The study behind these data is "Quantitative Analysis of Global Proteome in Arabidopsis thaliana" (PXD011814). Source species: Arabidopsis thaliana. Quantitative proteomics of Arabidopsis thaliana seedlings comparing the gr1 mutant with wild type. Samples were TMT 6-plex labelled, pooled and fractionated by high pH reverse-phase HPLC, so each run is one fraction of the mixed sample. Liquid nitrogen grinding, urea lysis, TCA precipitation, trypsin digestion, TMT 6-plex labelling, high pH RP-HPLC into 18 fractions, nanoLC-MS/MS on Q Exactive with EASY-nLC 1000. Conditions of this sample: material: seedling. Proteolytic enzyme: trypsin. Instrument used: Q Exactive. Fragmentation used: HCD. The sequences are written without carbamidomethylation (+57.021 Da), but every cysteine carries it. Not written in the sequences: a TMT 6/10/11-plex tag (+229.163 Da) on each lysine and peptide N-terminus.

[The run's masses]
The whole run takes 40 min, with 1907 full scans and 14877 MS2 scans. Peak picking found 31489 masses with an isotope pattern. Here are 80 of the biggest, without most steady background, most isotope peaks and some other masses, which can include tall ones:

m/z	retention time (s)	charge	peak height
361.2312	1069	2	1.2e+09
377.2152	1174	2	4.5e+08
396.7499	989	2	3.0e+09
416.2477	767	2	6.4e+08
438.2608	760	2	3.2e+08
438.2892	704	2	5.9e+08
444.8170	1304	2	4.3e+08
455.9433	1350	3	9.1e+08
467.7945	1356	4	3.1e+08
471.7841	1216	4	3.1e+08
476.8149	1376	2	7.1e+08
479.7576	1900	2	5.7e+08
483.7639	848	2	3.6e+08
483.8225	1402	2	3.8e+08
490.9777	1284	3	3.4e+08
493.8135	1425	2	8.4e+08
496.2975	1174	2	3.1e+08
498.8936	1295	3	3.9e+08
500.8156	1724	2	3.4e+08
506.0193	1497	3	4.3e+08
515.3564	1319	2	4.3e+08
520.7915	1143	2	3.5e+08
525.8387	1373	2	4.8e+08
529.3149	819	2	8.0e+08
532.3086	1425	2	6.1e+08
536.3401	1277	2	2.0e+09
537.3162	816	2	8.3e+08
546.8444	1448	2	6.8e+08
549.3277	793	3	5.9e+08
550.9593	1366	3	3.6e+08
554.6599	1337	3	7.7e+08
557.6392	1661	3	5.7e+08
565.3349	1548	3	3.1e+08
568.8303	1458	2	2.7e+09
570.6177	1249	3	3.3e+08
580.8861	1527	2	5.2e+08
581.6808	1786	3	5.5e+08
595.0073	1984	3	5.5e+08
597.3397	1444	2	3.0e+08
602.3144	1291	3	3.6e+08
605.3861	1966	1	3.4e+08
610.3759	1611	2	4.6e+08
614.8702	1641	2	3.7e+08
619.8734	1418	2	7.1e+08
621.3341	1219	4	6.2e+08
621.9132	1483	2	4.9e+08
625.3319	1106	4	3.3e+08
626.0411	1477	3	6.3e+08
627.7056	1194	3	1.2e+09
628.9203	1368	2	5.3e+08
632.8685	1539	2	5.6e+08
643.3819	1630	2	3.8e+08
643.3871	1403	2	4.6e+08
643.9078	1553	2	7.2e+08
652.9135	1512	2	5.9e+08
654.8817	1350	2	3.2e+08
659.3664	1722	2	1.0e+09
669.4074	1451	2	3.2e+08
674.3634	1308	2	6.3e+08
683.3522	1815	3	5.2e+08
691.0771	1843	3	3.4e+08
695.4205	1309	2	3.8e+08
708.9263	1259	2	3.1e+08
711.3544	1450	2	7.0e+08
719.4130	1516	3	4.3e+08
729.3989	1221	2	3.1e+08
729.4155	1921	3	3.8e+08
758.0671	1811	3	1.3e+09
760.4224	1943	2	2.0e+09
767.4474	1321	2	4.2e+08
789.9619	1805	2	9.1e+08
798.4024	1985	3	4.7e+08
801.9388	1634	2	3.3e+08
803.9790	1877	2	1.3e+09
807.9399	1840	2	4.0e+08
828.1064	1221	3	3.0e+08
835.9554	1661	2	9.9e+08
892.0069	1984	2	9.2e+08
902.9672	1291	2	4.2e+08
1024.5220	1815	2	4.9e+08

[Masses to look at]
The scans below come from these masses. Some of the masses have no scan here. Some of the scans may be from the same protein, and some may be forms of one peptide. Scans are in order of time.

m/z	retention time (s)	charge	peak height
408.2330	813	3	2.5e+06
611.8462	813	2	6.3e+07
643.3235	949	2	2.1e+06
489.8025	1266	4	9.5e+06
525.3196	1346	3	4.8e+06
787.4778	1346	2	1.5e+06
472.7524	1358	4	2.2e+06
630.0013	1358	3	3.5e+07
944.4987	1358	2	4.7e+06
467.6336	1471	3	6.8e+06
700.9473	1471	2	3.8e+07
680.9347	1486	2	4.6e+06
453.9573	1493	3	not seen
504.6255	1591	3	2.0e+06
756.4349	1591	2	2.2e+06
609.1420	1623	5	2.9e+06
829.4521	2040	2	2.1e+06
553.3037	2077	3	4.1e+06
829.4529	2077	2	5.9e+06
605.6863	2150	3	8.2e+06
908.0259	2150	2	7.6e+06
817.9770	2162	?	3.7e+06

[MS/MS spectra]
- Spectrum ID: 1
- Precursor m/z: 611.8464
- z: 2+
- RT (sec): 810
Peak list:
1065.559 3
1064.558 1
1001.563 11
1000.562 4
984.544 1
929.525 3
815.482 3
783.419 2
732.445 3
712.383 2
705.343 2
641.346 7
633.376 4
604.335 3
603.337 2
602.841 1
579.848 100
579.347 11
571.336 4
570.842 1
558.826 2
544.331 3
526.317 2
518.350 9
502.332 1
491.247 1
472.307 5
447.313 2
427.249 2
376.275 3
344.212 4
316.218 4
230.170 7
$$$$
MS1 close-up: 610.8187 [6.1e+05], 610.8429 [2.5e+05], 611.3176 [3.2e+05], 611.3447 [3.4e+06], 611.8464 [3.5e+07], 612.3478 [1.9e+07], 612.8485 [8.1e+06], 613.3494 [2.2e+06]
Leading candidate: NM(ox)VDAAK
Est. probability: 0.99
Peaks accounted for: 579.848 is p-CH4SO++ | 518.350 is y3 | 641.346 is b4-CH4SO | 230.170 is tag ion | 633.376 is y4 | 344.212 is b1 | 316.218 is a1 | 815.482 is y6-CH4SO | 376.275 is y1 | 732.445 is y5 | 705.343 is b4 | 427.249 is b2-CH4SO | 603.337 is p-NH3++ | 447.313 is y2 | 712.383 is b5-CH4SO | 526.317 is b3-CH4SO | 783.419 is b6-CH4SO | 602.841 is p-H2O++ | 491.247 is b2

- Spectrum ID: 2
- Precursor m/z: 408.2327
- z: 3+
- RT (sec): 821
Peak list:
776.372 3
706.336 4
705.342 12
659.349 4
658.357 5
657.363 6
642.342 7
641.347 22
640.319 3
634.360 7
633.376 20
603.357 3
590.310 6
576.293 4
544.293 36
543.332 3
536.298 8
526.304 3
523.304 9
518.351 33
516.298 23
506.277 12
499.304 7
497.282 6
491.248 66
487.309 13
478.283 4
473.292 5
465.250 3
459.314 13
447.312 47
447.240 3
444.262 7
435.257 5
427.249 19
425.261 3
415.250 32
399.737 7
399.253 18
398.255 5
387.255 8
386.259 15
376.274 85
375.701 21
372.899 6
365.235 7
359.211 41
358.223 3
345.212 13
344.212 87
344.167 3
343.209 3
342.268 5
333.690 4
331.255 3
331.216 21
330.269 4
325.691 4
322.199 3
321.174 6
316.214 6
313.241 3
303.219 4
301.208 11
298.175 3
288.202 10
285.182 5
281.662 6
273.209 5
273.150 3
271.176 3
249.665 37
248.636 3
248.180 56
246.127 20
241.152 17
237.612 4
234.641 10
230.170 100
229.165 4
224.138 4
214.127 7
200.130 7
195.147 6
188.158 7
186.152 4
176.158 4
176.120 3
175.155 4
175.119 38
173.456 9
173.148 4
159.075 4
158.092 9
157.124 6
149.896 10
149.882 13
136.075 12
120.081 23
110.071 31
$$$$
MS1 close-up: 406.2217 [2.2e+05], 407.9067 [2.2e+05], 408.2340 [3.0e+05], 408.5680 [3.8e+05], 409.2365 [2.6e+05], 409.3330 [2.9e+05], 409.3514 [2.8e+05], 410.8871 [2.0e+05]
The same neutral mass as scan 1, in a different charge state and at about the same time. Recurring here: that scan's b1, b2, b4, y1, y2, y3 and y4.
Leading candidate: NM(ox)VDAAK
Est. probability: 0.99
Peaks accounted for: 230.170 is tag ion | 344.212 is b1 | 376.274 is y1 | 491.248 is b2 | 447.312 is y2 | 518.351 is y3 | 641.347 is b4-CH4SO | 633.376 is y4 | 427.249 is b2-CH4SO | 705.342 is b4 | 590.310 is b3 | 316.214 is a1 | 776.372 is b5

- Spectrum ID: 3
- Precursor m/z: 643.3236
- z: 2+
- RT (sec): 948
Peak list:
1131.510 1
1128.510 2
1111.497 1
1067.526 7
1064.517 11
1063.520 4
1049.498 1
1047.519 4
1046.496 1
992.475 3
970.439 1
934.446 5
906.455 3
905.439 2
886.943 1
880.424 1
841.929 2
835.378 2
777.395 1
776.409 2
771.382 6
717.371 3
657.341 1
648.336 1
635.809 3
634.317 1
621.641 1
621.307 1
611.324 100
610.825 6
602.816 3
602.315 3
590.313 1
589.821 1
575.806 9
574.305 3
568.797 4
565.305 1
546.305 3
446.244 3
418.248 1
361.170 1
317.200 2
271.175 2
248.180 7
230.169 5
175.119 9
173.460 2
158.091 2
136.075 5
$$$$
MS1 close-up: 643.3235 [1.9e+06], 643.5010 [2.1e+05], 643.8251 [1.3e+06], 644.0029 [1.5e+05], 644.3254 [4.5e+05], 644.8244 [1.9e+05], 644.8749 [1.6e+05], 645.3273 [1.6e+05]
Leading candidate: SEQM(ox)NYLR
Est. probability: 0.90
Peaks accounted for: 611.324 is p-CH4SO++ | 175.119 is y1 | 771.382 is b5-CH4SO | 230.169 is tag ion | 136.075 is immonium Y | 934.446 is b6-CH4SO | 574.305 is b3 | 546.305 is a3 | 446.244 is b2 | 835.378 is b5 | 905.439 is y7-CH4SO | 317.200 is b1 | 271.175 is y2-NH3 | 158.091 is y1-NH3 | 657.341 is b4-CH4SO | 418.248 is a2 | 634.317 is p-H2O++ | 565.305 is y4

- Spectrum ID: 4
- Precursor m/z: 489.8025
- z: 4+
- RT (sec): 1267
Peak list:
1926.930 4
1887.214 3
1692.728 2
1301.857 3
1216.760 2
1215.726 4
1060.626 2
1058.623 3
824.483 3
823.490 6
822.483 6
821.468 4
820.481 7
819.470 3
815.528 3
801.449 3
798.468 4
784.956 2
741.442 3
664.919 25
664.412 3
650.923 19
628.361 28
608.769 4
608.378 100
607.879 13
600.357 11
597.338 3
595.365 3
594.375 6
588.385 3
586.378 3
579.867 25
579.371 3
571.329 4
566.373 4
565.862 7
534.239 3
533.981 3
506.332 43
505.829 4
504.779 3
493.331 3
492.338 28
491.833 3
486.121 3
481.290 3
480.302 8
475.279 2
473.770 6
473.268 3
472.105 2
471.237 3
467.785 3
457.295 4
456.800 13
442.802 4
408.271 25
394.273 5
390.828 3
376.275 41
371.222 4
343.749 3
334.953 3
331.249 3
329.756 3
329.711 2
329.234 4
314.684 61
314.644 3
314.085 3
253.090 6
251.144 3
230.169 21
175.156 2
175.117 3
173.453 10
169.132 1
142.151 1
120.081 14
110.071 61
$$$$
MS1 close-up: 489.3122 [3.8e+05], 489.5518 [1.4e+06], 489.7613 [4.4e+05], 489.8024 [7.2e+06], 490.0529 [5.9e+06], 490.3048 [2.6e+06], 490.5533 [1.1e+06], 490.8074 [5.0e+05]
Leading candidate: VKEPVFGLHDK
Est. probability: 0.99
Peaks accounted for: 608.378 is b7++ | 110.071 is immonium H | 314.684 is y3++ | 506.332 is b5++ | 376.275 is y1 | 628.361 is y3 | 408.271 is b3++ | 664.919 is b8++ | 579.867 is b6++ | 230.169 is tag ion | 120.081 is immonium F | 456.800 is b4++ | 253.090 is int(HD) | 798.468 is y5 | 329.234 is b1 | 571.329 is y8++ | 371.222 is y4++ | 741.442 is y4 | 343.749 is b2++ | 473.268 is y6++ | 815.528 is b3

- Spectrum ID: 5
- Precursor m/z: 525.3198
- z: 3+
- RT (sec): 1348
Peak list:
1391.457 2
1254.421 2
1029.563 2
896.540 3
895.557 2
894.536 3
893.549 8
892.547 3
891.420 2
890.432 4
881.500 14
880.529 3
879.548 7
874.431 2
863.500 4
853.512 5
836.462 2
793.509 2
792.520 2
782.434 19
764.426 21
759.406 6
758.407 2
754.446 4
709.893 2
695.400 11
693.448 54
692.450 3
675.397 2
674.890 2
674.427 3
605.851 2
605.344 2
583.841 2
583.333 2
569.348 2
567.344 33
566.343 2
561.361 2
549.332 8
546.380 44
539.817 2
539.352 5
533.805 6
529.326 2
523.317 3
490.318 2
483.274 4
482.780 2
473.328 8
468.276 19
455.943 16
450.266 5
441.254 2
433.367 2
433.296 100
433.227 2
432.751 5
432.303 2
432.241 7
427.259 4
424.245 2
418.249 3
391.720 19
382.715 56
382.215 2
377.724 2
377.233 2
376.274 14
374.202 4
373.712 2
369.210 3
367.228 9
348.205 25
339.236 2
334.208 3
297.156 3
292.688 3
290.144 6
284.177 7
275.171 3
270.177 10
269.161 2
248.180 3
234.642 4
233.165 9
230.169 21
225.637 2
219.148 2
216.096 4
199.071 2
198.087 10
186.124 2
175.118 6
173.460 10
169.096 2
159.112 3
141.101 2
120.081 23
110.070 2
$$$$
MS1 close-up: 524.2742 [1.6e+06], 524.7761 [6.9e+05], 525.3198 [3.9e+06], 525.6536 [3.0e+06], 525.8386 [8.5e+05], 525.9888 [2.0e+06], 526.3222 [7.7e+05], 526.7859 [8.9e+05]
Leading candidate: HTVQSVFLGK
Est. probability: 0.99
Peaks accounted for: 433.296 is y2 | 382.715 is b5-H2O++ | 693.448 is y4 | 546.380 is y3 | 567.344 is b3 | 348.205 is b4++ | 120.081 is immonium F | 230.169 is tag ion | 764.426 is b5-H2O | 782.434 is b5 | 391.720 is b5++ | 468.276 is b2 | 881.500 is b6 | 376.274 is y1 | 695.400 is b4 | 198.087 is int(QS-H2O) | 367.228 is b1 | 549.332 is b3-H2O | 879.548 is y6 | 284.177 is b3++ | 853.512 is a6 | 539.352 is a3 | 450.266 is b2-H2O | 234.642 is b2++ | 863.500 is b6-H2O | 216.096 is int(QS) | 275.171 is b3-H2O++ | 110.070 is immonium H | 792.520 is y5 | 225.637 is b2-H2O++ | 339.236 is a1 | 441.254 is b6++

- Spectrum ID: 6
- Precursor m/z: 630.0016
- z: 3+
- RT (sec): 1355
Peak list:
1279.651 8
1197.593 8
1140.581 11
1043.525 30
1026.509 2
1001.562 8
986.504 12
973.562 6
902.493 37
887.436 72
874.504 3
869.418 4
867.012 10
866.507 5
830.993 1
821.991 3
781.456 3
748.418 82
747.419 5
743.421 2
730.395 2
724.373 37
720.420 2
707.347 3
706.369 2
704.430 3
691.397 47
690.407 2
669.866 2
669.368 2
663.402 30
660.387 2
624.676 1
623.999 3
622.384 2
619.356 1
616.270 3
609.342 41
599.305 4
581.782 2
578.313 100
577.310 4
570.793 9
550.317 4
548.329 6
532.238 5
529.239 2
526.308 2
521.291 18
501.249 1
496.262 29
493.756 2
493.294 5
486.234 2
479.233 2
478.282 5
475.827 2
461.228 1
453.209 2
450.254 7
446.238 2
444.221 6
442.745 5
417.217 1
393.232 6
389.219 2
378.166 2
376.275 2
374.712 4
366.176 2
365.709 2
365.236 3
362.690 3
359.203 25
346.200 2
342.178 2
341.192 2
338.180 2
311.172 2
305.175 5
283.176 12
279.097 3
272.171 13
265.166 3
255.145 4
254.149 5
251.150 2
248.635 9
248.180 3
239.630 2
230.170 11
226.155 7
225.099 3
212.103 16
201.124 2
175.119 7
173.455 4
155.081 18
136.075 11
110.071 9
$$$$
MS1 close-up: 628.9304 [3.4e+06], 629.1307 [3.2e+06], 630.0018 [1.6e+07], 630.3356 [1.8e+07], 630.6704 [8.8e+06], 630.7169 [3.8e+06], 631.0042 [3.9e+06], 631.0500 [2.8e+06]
Leading candidate: YGAGIGPGVYDIHSPR
Est. probability: 0.99
Peaks accounted for: 578.313 is b4 | 748.418 is b6 | 887.436 is y7 | 691.397 is b5 | 609.342 is y5 | 724.373 is y6 | 902.493 is b8 | 663.402 is a5 | 1043.525 is y9 | 496.262 is y4 | 359.203 is y3 | 155.081 is int(GP) | 521.291 is b3 | 212.103 is int(GPG) | 272.171 is y2 | 986.504 is y8 | 136.075 is immonium Y | 230.170 is tag ion | 1140.581 is y10 | 570.793 is y10++ | 110.071 is immonium H | 248.635 is y4++ | 1001.562 is b9 | 1197.593 is y11 | 1279.651 is b11 | 450.254 is b2 | 175.119 is y1 | 393.232 is b1 | 973.562 is a9 | 444.221 is y7++ | 254.149 is int(PGV) | 493.294 is a3 | 532.238 is int(PGVYD) | 305.175 is y5++ | 869.418 is y7-H2O | 550.317 is a4 | 255.145 is y2-NH3 | 599.305 is y11++ | 225.099 is int(HS) | 362.690 is y6++ | 279.097 is int(YD) | 707.347 is y6-NH3 | 623.999 is p-H2O+++ | 365.236 is a1 | 311.172 is int(GPGV) | 251.150 is int(IH) | 479.233 is y4-NH3 | 529.239 is int(YDIH) | 338.180 is int(IHS) | 720.420 is a6 | 493.756 is y8++ | 366.176 is int(DIH) | 342.178 is y3-NH3 | 453.209 is int(DIHS) | 706.369 is y6-H2O | 378.166 is int(VYD) | 239.630 is y4-H2O++ | 341.192 is y3-H2O

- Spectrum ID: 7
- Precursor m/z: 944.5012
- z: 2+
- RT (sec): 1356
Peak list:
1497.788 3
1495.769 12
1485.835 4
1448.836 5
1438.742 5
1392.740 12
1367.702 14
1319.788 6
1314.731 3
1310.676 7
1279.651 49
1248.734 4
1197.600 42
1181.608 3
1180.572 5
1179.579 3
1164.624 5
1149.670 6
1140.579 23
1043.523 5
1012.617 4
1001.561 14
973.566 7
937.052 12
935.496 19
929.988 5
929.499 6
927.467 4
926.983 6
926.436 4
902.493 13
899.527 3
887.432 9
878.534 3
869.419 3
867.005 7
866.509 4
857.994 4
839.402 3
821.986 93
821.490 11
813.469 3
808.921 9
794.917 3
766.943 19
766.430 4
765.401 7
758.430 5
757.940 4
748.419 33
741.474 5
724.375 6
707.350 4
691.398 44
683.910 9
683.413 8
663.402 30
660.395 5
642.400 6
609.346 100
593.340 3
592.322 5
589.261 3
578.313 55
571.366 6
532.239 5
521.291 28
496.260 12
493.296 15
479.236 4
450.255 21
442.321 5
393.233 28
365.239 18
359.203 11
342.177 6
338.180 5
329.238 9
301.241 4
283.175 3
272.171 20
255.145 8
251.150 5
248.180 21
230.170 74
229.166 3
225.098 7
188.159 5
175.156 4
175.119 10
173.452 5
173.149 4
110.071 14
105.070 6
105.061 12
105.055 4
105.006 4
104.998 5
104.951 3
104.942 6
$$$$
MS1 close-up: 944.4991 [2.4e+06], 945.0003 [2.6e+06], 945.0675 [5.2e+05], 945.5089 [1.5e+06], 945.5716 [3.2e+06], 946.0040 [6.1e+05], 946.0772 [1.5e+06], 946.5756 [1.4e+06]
Same neutral mass as scan 6, in a different charge state and at about the same time. Shared peaks include that scan's y3, y4, y5, y6, y7, y9, y10 and y11.
Leading candidate: YGAGIGPGVYDIHSPR
Est. probability: 0.99
Peaks accounted for: 609.346 is y5 | 230.170 is tag ion | 578.313 is b4 | 1279.651 is b11 | 691.398 is b5 | 1197.600 is y11 | 748.419 is b6 | 663.402 is a5 | 521.291 is b3 | 393.233 is b1 | 1140.579 is y10 | 450.255 is b2 | 272.171 is y2 | 935.496 is p-H2O++ | 365.239 is a1 | 493.296 is a3 | 1367.702 is y13 | 110.071 is immonium H | 1001.561 is b9 | 902.493 is b8 | 1392.740 is b12 | 1495.769 is y15 | 496.260 is y4 | 359.203 is y3 | 175.119 is y1 | 887.432 is y7 | 808.921 is b14++ | 255.145 is y2-NH3 | 973.566 is a9 | 1310.676 is y12 | 225.098 is int(HS) | 765.401 is b13++ | 724.375 is y6 | 342.177 is y3-NH3 | 338.180 is int(IHS) | 251.150 is int(IH) | 1180.572 is y11-NH3 | 1043.523 is y9 | 1438.742 is y14 | 1164.624 is b10 | 532.239 is int(PGVYD) | 592.322 is y5-NH3 | 479.236 is y4-NH3 | 707.350 is y6-NH3 | 1179.579 is y11-H2O | 869.419 is y7-H2O

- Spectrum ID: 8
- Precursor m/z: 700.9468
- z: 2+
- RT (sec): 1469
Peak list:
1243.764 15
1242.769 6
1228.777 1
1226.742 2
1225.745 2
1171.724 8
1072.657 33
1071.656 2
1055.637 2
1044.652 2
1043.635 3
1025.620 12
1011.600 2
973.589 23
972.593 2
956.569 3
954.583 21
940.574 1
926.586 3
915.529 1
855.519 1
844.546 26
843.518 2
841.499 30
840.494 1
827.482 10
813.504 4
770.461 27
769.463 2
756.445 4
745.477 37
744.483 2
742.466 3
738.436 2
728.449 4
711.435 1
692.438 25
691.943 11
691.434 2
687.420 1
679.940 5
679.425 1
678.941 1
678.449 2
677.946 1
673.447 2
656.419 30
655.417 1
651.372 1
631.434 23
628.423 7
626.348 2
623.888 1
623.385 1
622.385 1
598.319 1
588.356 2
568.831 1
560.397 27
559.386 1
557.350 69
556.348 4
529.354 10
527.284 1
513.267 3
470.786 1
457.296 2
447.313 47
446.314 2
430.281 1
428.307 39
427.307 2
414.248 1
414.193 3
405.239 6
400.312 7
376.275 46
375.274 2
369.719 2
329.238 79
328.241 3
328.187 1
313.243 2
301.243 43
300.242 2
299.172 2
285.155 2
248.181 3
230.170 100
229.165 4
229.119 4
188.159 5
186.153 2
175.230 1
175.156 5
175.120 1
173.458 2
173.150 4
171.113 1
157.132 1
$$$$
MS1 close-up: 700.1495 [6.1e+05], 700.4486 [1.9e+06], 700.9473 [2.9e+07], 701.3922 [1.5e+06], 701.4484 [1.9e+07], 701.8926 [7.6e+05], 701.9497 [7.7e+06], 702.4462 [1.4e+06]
Leading candidate: VVEVNALAK
Est. probability: 0.99
Peaks accounted for: 230.170 is tag ion | 329.238 is b1 | 557.350 is b3 | 447.313 is y2 | 376.275 is y1 | 301.243 is a1 | 428.307 is b2 | 745.477 is y5 | 1072.657 is y8 | 841.499 is b6 | 656.419 is b4 | 770.461 is b5 | 560.397 is y3 | 844.546 is y6 | 692.438 is p-NH3++ | 631.434 is y4 | 973.589 is y7 | 954.583 is b7 | 1025.620 is b8 | 691.943 is p-H2O++ | 529.354 is a3 | 400.312 is a2 | 628.423 is a4 | 813.504 is a6 | 728.449 is y5-NH3 | 229.119 is int(VE) | 956.569 is y7-NH3 | 742.466 is a5 | 926.586 is a7 | 285.155 is int(VNA) | 299.172 is int(NAL) | 1055.637 is y8-NH3 | 328.187 is int(VEV)

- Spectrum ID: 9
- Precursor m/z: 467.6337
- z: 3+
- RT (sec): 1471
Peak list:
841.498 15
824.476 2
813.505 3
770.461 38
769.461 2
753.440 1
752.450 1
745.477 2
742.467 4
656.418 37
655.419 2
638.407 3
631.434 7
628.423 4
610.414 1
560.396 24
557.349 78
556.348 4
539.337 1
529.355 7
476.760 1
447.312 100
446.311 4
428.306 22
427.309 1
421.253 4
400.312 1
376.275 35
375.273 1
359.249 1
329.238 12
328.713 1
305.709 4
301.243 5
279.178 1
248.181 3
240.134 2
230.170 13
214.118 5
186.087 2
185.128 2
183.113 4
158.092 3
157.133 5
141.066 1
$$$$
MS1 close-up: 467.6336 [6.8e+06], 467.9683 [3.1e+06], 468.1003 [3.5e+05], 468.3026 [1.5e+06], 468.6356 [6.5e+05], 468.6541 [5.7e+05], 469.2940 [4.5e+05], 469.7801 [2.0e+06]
Same neutral mass as scan 8, in a different charge state and at about the same time. The peaks in common include that scan's b4, b5, b6, y1, y2, y3, y4 and y5.
Leading candidate: VVEVNALAK
Est. probability: 0.99
Peaks accounted for: 447.312 is y2 | 557.349 is b3 | 770.461 is b5 | 656.418 is b4 | 376.275 is y1 | 560.396 is y3 | 428.306 is b2 | 841.498 is b6 | 230.170 is tag ion | 329.238 is b1 | 631.434 is y4 | 529.355 is a3 | 157.133 is int(AL-CO) | 214.118 is int(VN) | 301.243 is a1 | 628.423 is a4 | 742.467 is a5 | 813.505 is a6 | 158.092 is int(NA-CO) | 638.407 is b4-H2O | 186.087 is int(NA) | 824.476 is b6-NH3 | 185.128 is int(AL) | 745.477 is y5 | 400.312 is a2 | 753.440 is b5-NH3 | 539.337 is b3-H2O | 752.450 is b5-H2O | 359.249 is y1-NH3

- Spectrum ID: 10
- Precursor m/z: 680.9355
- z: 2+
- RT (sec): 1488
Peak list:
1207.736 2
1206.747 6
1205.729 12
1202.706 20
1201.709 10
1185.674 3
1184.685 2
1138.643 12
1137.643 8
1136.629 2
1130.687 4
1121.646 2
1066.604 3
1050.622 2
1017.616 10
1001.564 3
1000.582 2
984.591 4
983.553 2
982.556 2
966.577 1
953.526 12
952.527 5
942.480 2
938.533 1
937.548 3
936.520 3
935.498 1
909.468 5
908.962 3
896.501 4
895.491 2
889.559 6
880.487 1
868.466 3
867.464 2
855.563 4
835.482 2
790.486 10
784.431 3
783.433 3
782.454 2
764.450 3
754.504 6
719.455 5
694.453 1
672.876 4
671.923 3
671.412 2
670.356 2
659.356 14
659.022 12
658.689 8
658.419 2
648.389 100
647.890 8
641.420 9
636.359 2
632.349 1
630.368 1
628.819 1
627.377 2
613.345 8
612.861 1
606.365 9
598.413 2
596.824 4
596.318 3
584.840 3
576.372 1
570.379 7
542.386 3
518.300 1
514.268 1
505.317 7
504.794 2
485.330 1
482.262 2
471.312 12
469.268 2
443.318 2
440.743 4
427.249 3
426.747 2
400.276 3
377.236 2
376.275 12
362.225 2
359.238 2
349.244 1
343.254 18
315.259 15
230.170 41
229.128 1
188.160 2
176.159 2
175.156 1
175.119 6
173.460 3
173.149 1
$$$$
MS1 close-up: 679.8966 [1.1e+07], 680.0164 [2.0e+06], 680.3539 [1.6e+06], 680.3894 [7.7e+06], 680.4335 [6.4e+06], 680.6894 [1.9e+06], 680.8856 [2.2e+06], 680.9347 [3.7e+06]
Leading candidate: IQVALTEK with an M+1 precursor
Est. probability: 0.99
Peaks accounted for: 230.170 is tag ion | 343.254 is b1 | 315.259 is a1 | 376.275 is y1 | 471.312 is b2 | 1017.616 is y7 | 790.486 is y5 | 641.420 is b4 | 606.365 is y3 | 570.379 is b3 | 505.317 is y2 | 754.504 is b5 | 889.559 is y6 | 719.455 is y4 | 984.591 is b7 | 671.923 is p-NH3++ | 542.386 is a3 | 1000.582 is y7-NH3 | 443.318 is a2 | 966.577 is b7-H2O

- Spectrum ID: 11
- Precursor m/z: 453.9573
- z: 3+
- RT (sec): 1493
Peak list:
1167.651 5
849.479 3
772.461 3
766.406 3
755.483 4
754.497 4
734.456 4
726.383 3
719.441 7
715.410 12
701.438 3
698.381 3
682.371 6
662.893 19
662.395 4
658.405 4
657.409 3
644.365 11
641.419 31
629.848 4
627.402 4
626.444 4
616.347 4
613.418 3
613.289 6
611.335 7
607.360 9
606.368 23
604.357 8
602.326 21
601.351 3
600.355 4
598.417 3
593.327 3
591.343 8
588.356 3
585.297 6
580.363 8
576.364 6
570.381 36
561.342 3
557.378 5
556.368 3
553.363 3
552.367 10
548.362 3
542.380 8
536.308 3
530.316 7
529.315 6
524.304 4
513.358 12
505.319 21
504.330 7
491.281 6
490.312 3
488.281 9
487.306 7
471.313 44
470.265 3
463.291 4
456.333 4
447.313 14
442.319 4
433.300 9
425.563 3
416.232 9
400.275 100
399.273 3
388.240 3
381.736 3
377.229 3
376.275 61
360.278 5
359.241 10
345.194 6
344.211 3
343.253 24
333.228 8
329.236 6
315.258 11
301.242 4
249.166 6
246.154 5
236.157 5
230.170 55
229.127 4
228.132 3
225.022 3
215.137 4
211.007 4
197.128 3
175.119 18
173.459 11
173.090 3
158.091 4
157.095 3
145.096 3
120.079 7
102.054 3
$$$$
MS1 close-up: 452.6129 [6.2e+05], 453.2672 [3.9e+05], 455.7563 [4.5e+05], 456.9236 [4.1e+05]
Leading candidate: IQVALTEK
Est. probability: 0.99
Peaks accounted for: 376.275 is y1 | 230.170 is tag ion | 471.313 is b2 | 570.381 is b3 | 641.419 is b4 | 343.253 is b1 | 606.368 is y3 | 505.319 is y2 | 315.258 is a1 | 552.367 is b3-H2O | 542.380 is a3 | 487.306 is y2-H2O | 719.441 is y4 | 754.497 is b5 | 588.356 is y3-H2O | 553.363 is b3-NH3 | 701.438 is y4-H2O | 102.054 is immonium E

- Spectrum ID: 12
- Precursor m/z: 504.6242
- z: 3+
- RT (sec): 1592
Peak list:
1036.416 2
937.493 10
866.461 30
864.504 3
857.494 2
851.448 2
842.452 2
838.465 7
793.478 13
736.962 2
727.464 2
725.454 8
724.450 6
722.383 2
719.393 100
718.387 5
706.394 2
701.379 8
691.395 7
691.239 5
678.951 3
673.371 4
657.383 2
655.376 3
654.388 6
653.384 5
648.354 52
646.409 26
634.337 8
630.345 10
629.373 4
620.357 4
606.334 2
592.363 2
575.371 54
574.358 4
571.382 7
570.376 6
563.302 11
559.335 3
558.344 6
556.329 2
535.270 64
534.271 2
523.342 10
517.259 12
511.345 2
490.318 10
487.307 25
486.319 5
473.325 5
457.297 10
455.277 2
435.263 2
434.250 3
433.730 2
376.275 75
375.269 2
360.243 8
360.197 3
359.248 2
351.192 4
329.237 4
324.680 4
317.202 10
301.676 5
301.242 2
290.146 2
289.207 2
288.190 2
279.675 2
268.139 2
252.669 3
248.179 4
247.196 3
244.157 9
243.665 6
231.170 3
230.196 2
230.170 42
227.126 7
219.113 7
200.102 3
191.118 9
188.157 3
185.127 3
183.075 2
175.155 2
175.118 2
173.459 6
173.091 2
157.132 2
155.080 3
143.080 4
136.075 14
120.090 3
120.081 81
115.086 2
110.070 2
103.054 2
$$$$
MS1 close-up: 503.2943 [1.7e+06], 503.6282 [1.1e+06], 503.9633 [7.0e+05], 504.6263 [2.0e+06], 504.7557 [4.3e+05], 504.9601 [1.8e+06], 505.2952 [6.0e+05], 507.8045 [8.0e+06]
Leading candidate: SW(diox)LAFAAQK
Est. probability: 0.90
Peaks accounted for: 719.393 is b4 | 120.081 is immonium F | 376.275 is y1 | 535.270 is b2 | 575.371 is y3 | 648.354 is b3 | 230.170 is tag ion | 866.461 is b5 | 646.409 is y4 | 487.307 is y2-NH3 | 793.478 is y5 | 517.259 is b2-H2O | 317.202 is b1 | 630.345 is b3-H2O | 937.493 is b6 | 244.157 is y2-NH3++ | 191.118 is int(AF-CO) | 701.379 is b4-H2O | 219.113 is int(AF) | 838.465 is a5 | 691.395 is a4 | 558.344 is y3-NH3 | 486.319 is y2-H2O | 620.357 is a3 | 629.373 is y4-NH3 | 143.080 is int(AA) | 252.669 is y2++ | 200.102 is int(AQ) | 864.504 is y6 | 231.170 is tag ion 13C | 185.127 is int(LA) | 279.675 is y3-NH3++ | 288.190 is y3++ | 289.207 is a1 | 157.132 is int(LA-CO) | 115.086 is int(AA-CO) | 359.248 is y1-NH3

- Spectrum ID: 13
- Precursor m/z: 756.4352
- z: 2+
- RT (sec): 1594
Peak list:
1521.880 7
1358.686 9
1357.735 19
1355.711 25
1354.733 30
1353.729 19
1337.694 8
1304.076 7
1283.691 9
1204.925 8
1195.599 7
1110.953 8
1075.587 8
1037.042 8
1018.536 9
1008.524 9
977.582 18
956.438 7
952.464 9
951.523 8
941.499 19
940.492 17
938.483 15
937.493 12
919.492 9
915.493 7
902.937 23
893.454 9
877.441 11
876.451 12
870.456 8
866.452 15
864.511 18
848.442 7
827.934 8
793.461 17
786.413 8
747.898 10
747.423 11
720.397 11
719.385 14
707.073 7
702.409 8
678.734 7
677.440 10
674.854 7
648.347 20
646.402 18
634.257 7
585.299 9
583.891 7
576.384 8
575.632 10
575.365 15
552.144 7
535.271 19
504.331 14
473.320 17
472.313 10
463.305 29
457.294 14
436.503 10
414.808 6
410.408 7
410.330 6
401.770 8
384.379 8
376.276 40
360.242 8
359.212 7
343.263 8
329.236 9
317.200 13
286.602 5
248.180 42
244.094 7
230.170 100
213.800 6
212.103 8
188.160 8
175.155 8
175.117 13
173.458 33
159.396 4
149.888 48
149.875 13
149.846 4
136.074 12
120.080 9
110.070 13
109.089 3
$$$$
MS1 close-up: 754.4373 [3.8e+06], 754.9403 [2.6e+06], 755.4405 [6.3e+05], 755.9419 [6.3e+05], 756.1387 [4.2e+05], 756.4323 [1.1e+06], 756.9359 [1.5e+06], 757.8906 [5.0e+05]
Same neutral mass as scan 12, in a different charge state and at about the same time. The peaks in common include scan 12's b4, b5, b6, y1, y3, y4, y5 and y6.
Leading candidate: SW(diox)LAFAAQK
Est. probability: 0.90
Peaks accounted for: 230.170 is tag ion | 376.276 is y1 | 648.347 is b3 | 535.271 is b2 | 977.582 is y7 | 646.402 is y4 | 864.511 is y6 | 793.461 is y5 | 575.365 is y3 | 866.452 is b5 | 719.385 is b4 | 504.331 is y2 | 317.200 is b1 | 937.493 is b6 | 747.423 is p-H2O++ | 120.080 is immonium F | 1008.524 is b7 | 919.492 is b6-H2O | 848.442 is b5-H2O

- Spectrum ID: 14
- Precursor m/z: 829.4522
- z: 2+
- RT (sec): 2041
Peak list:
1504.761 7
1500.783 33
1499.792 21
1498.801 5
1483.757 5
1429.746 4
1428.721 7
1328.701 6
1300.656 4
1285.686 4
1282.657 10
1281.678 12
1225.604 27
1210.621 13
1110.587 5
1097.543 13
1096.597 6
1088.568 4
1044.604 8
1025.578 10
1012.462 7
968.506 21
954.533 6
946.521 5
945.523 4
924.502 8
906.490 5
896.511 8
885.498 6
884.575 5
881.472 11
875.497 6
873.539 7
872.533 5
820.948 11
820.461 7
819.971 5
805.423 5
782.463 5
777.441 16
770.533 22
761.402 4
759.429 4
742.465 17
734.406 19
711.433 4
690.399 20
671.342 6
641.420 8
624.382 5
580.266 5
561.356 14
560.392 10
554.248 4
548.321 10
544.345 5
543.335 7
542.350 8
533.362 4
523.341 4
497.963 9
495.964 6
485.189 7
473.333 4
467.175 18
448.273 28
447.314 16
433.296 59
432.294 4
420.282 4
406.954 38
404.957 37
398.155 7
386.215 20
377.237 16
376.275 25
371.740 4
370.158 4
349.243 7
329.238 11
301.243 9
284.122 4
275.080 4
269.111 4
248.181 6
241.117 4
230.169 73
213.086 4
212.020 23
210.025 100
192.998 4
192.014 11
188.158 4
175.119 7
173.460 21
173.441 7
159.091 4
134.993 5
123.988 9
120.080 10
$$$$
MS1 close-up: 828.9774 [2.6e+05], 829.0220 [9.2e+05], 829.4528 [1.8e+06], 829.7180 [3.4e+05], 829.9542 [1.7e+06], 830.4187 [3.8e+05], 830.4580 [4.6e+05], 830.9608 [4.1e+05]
Leading candidate: FALESFWDGK
Est. probability: 0.99
Peaks accounted for: 230.169 is tag ion | 433.296 is y2 | 448.273 is b2 | 1225.604 is b8 | 376.275 is y1 | 968.506 is y6 | 690.399 is b4 | 734.406 is y4 | 377.237 is b1 | 777.441 is b5 | 561.356 is b3 | 1210.621 is y8 | 1097.543 is y7 | 1281.678 is y9 | 820.948 is p-NH3++ | 881.472 is y5 | 548.321 is y3 | 120.080 is immonium F | 924.502 is b6 | 896.511 is a6 | 820.461 is p-H2O++ | 349.243 is a1 | 906.490 is b6-H2O | 1110.587 is b7 | 159.091 is immonium W | 420.282 is a2 | 533.362 is a3 | 759.429 is b5-H2O

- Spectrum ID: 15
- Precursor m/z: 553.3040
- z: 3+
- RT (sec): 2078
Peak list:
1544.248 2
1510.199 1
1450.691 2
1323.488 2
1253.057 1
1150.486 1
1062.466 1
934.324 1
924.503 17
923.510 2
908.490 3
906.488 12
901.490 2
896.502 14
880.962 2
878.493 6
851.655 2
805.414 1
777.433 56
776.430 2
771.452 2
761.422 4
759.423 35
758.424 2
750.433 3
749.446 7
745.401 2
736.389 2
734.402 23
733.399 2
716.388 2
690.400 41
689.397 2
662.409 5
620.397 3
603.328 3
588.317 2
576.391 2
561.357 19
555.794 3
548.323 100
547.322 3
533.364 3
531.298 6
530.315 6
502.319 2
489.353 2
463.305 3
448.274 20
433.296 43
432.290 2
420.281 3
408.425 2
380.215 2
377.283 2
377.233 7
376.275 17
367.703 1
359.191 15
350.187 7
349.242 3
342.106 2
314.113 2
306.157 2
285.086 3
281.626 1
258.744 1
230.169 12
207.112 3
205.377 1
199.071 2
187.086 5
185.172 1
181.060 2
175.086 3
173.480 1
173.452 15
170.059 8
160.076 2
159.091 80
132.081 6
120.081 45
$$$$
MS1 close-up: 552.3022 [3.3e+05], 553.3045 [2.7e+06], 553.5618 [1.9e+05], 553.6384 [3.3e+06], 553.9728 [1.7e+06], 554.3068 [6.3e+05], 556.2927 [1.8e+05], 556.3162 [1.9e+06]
Same neutral mass as scan 14, in a different charge state. The peaks in common include scan 14's b3, b4, b5, b6, y1, y2, y3 and y4.
Leading candidate: FALESFWDGK
Est. probability: 0.99
Peaks accounted for: 548.323 is y3 | 159.091 is immonium W | 777.433 is b5 | 120.081 is immonium F | 433.296 is y2 | 690.400 is b4 | 759.423 is b5-H2O | 734.402 is y4 | 448.274 is b2 | 561.357 is b3 | 924.503 is b6 | 376.275 is y1 | 359.191 is y4-NH3++ | 896.502 is a6 | 230.169 is tag ion | 906.488 is b6-H2O | 531.298 is y3-NH3 | 530.315 is y3-H2O | 662.409 is a4 | 533.364 is a3 | 349.242 is a1 | 420.281 is a2 | 716.388 is y4-H2O | 367.703 is y4++

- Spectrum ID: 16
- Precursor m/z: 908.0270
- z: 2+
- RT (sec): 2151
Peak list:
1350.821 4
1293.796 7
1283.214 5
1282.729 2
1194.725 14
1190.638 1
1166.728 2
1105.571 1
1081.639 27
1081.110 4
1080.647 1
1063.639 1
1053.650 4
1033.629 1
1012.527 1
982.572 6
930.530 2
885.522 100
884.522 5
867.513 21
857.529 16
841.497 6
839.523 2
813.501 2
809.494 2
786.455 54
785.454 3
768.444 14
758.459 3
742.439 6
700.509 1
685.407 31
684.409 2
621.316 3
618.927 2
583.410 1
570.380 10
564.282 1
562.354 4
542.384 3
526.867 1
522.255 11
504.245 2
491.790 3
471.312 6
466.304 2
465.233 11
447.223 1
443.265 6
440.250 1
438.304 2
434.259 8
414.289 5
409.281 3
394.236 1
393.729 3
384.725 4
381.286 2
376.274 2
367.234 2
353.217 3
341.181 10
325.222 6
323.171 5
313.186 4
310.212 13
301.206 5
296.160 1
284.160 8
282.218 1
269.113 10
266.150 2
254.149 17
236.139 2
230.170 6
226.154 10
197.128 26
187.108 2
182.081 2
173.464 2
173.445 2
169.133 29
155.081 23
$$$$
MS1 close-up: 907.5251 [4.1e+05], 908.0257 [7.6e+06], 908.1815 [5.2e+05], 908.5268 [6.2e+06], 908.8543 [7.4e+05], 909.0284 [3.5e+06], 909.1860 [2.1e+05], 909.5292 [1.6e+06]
Leading candidate: ALGVDTVPVLVGPVSY
Est. probability: 0.99
Peaks accounted for: 885.522 is b7 | 786.455 is b6 | 685.407 is b5 | 169.133 is int(VP-CO) | 1081.639 is b9 | 197.128 is int(VP) | 155.081 is int(GP) | 867.513 is b7-H2O | 254.149 is int(VGP) | 857.529 is a7 | 1194.725 is b10 | 768.444 is b6-H2O | 310.212 is int(PVL) | 465.233 is y4 | 522.255 is y5 | 570.380 is b4 | 341.181 is int(GPVS) | 269.113 is y2 | 284.160 is int(PVS) | 1293.796 is b11 | 982.572 is b8 | 471.312 is b3 | 230.170 is tag ion | 414.289 is b2 | 301.206 is b1 | 1350.821 is b12 | 1053.650 is a9 | 409.281 is int(VPVL) | 353.217 is int(VGPV) | 542.384 is a4 | 758.459 is a6 | 1166.728 is a10 | 187.108 is int(VS) | 466.304 is int(PVLVG) | 182.081 is y1 | 266.150 is int(PVS-H2O) | 930.530 is y9 | 367.234 is int(LVGP) | 504.245 is y5-H2O | 447.223 is y4-H2O | 1063.639 is b9-H2O

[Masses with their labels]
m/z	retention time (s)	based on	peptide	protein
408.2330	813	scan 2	NM(ox)VDAAK	MS1
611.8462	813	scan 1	NM(ox)VDAAK	MS1
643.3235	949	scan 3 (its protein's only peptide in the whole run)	SEQM(ox)NYLR	CHMP1A (or a close relative) (rests on one peptide)
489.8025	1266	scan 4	VKEPVFGLHDK	At5g01750
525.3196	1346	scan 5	HTVQSVFLGK	At5g01750
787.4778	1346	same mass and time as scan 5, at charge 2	HTVQSVFLGK	At5g01750
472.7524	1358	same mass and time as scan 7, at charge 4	YGAGIGPGVYDIHSPR	MS1 (or a close relative)
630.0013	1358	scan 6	YGAGIGPGVYDIHSPR	MS1 (or a close relative)
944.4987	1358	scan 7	YGAGIGPGVYDIHSPR	MS1 (or a close relative)
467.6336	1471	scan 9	VVEVNALAK	MS1 (or a close relative)
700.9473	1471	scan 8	VVEVNALAK	MS1 (or a close relative)
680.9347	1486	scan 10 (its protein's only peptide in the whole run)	IQVALTEK with an M+1 precursor	NAD(P)-binding Rossmann-fold superfamily protein (Q9SZ91) (rests on one peptide)
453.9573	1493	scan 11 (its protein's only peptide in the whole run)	IQVALTEK	NAD(P)-binding Rossmann-fold superfamily protein (Q9SZ91) (rests on one peptide)
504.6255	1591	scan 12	SW(diox)LAFAAQK	MS1 (or a close relative)
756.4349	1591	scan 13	SW(diox)LAFAAQK	MS1 (or a close relative)
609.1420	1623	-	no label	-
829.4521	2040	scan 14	FALESFWDGK	MS1 (or a close relative)
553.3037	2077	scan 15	FALESFWDGK	MS1 (or a close relative)
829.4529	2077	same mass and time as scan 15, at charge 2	FALESFWDGK	MS1 (or a close relative)
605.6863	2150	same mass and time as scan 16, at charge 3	ALGVDTVPVLVGPVSY	MS1
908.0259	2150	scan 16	ALGVDTVPVLVGPVSY	MS1
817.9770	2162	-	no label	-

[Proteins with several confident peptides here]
- Scans 1, 2, 6, 7, 8, 9, 12, 13, 14, 15 and 16: 6 peptides of 5-methyltetrahydropteroyltriglutamate--homocysteine methyltransferase 1 (MS1, O50008). These scans cover residues 19-28, 146-161, 349-366, 689-704 and 749-755 of its 765 residues. 4 of the peptides could also come from a close relative.
- Scans 4 and 5: 2 peptides of Protein LURP-one-related 15 (At5g01750, Q9LZX1). These scans cover residues 67-77 and 175-184 of its 217 residues.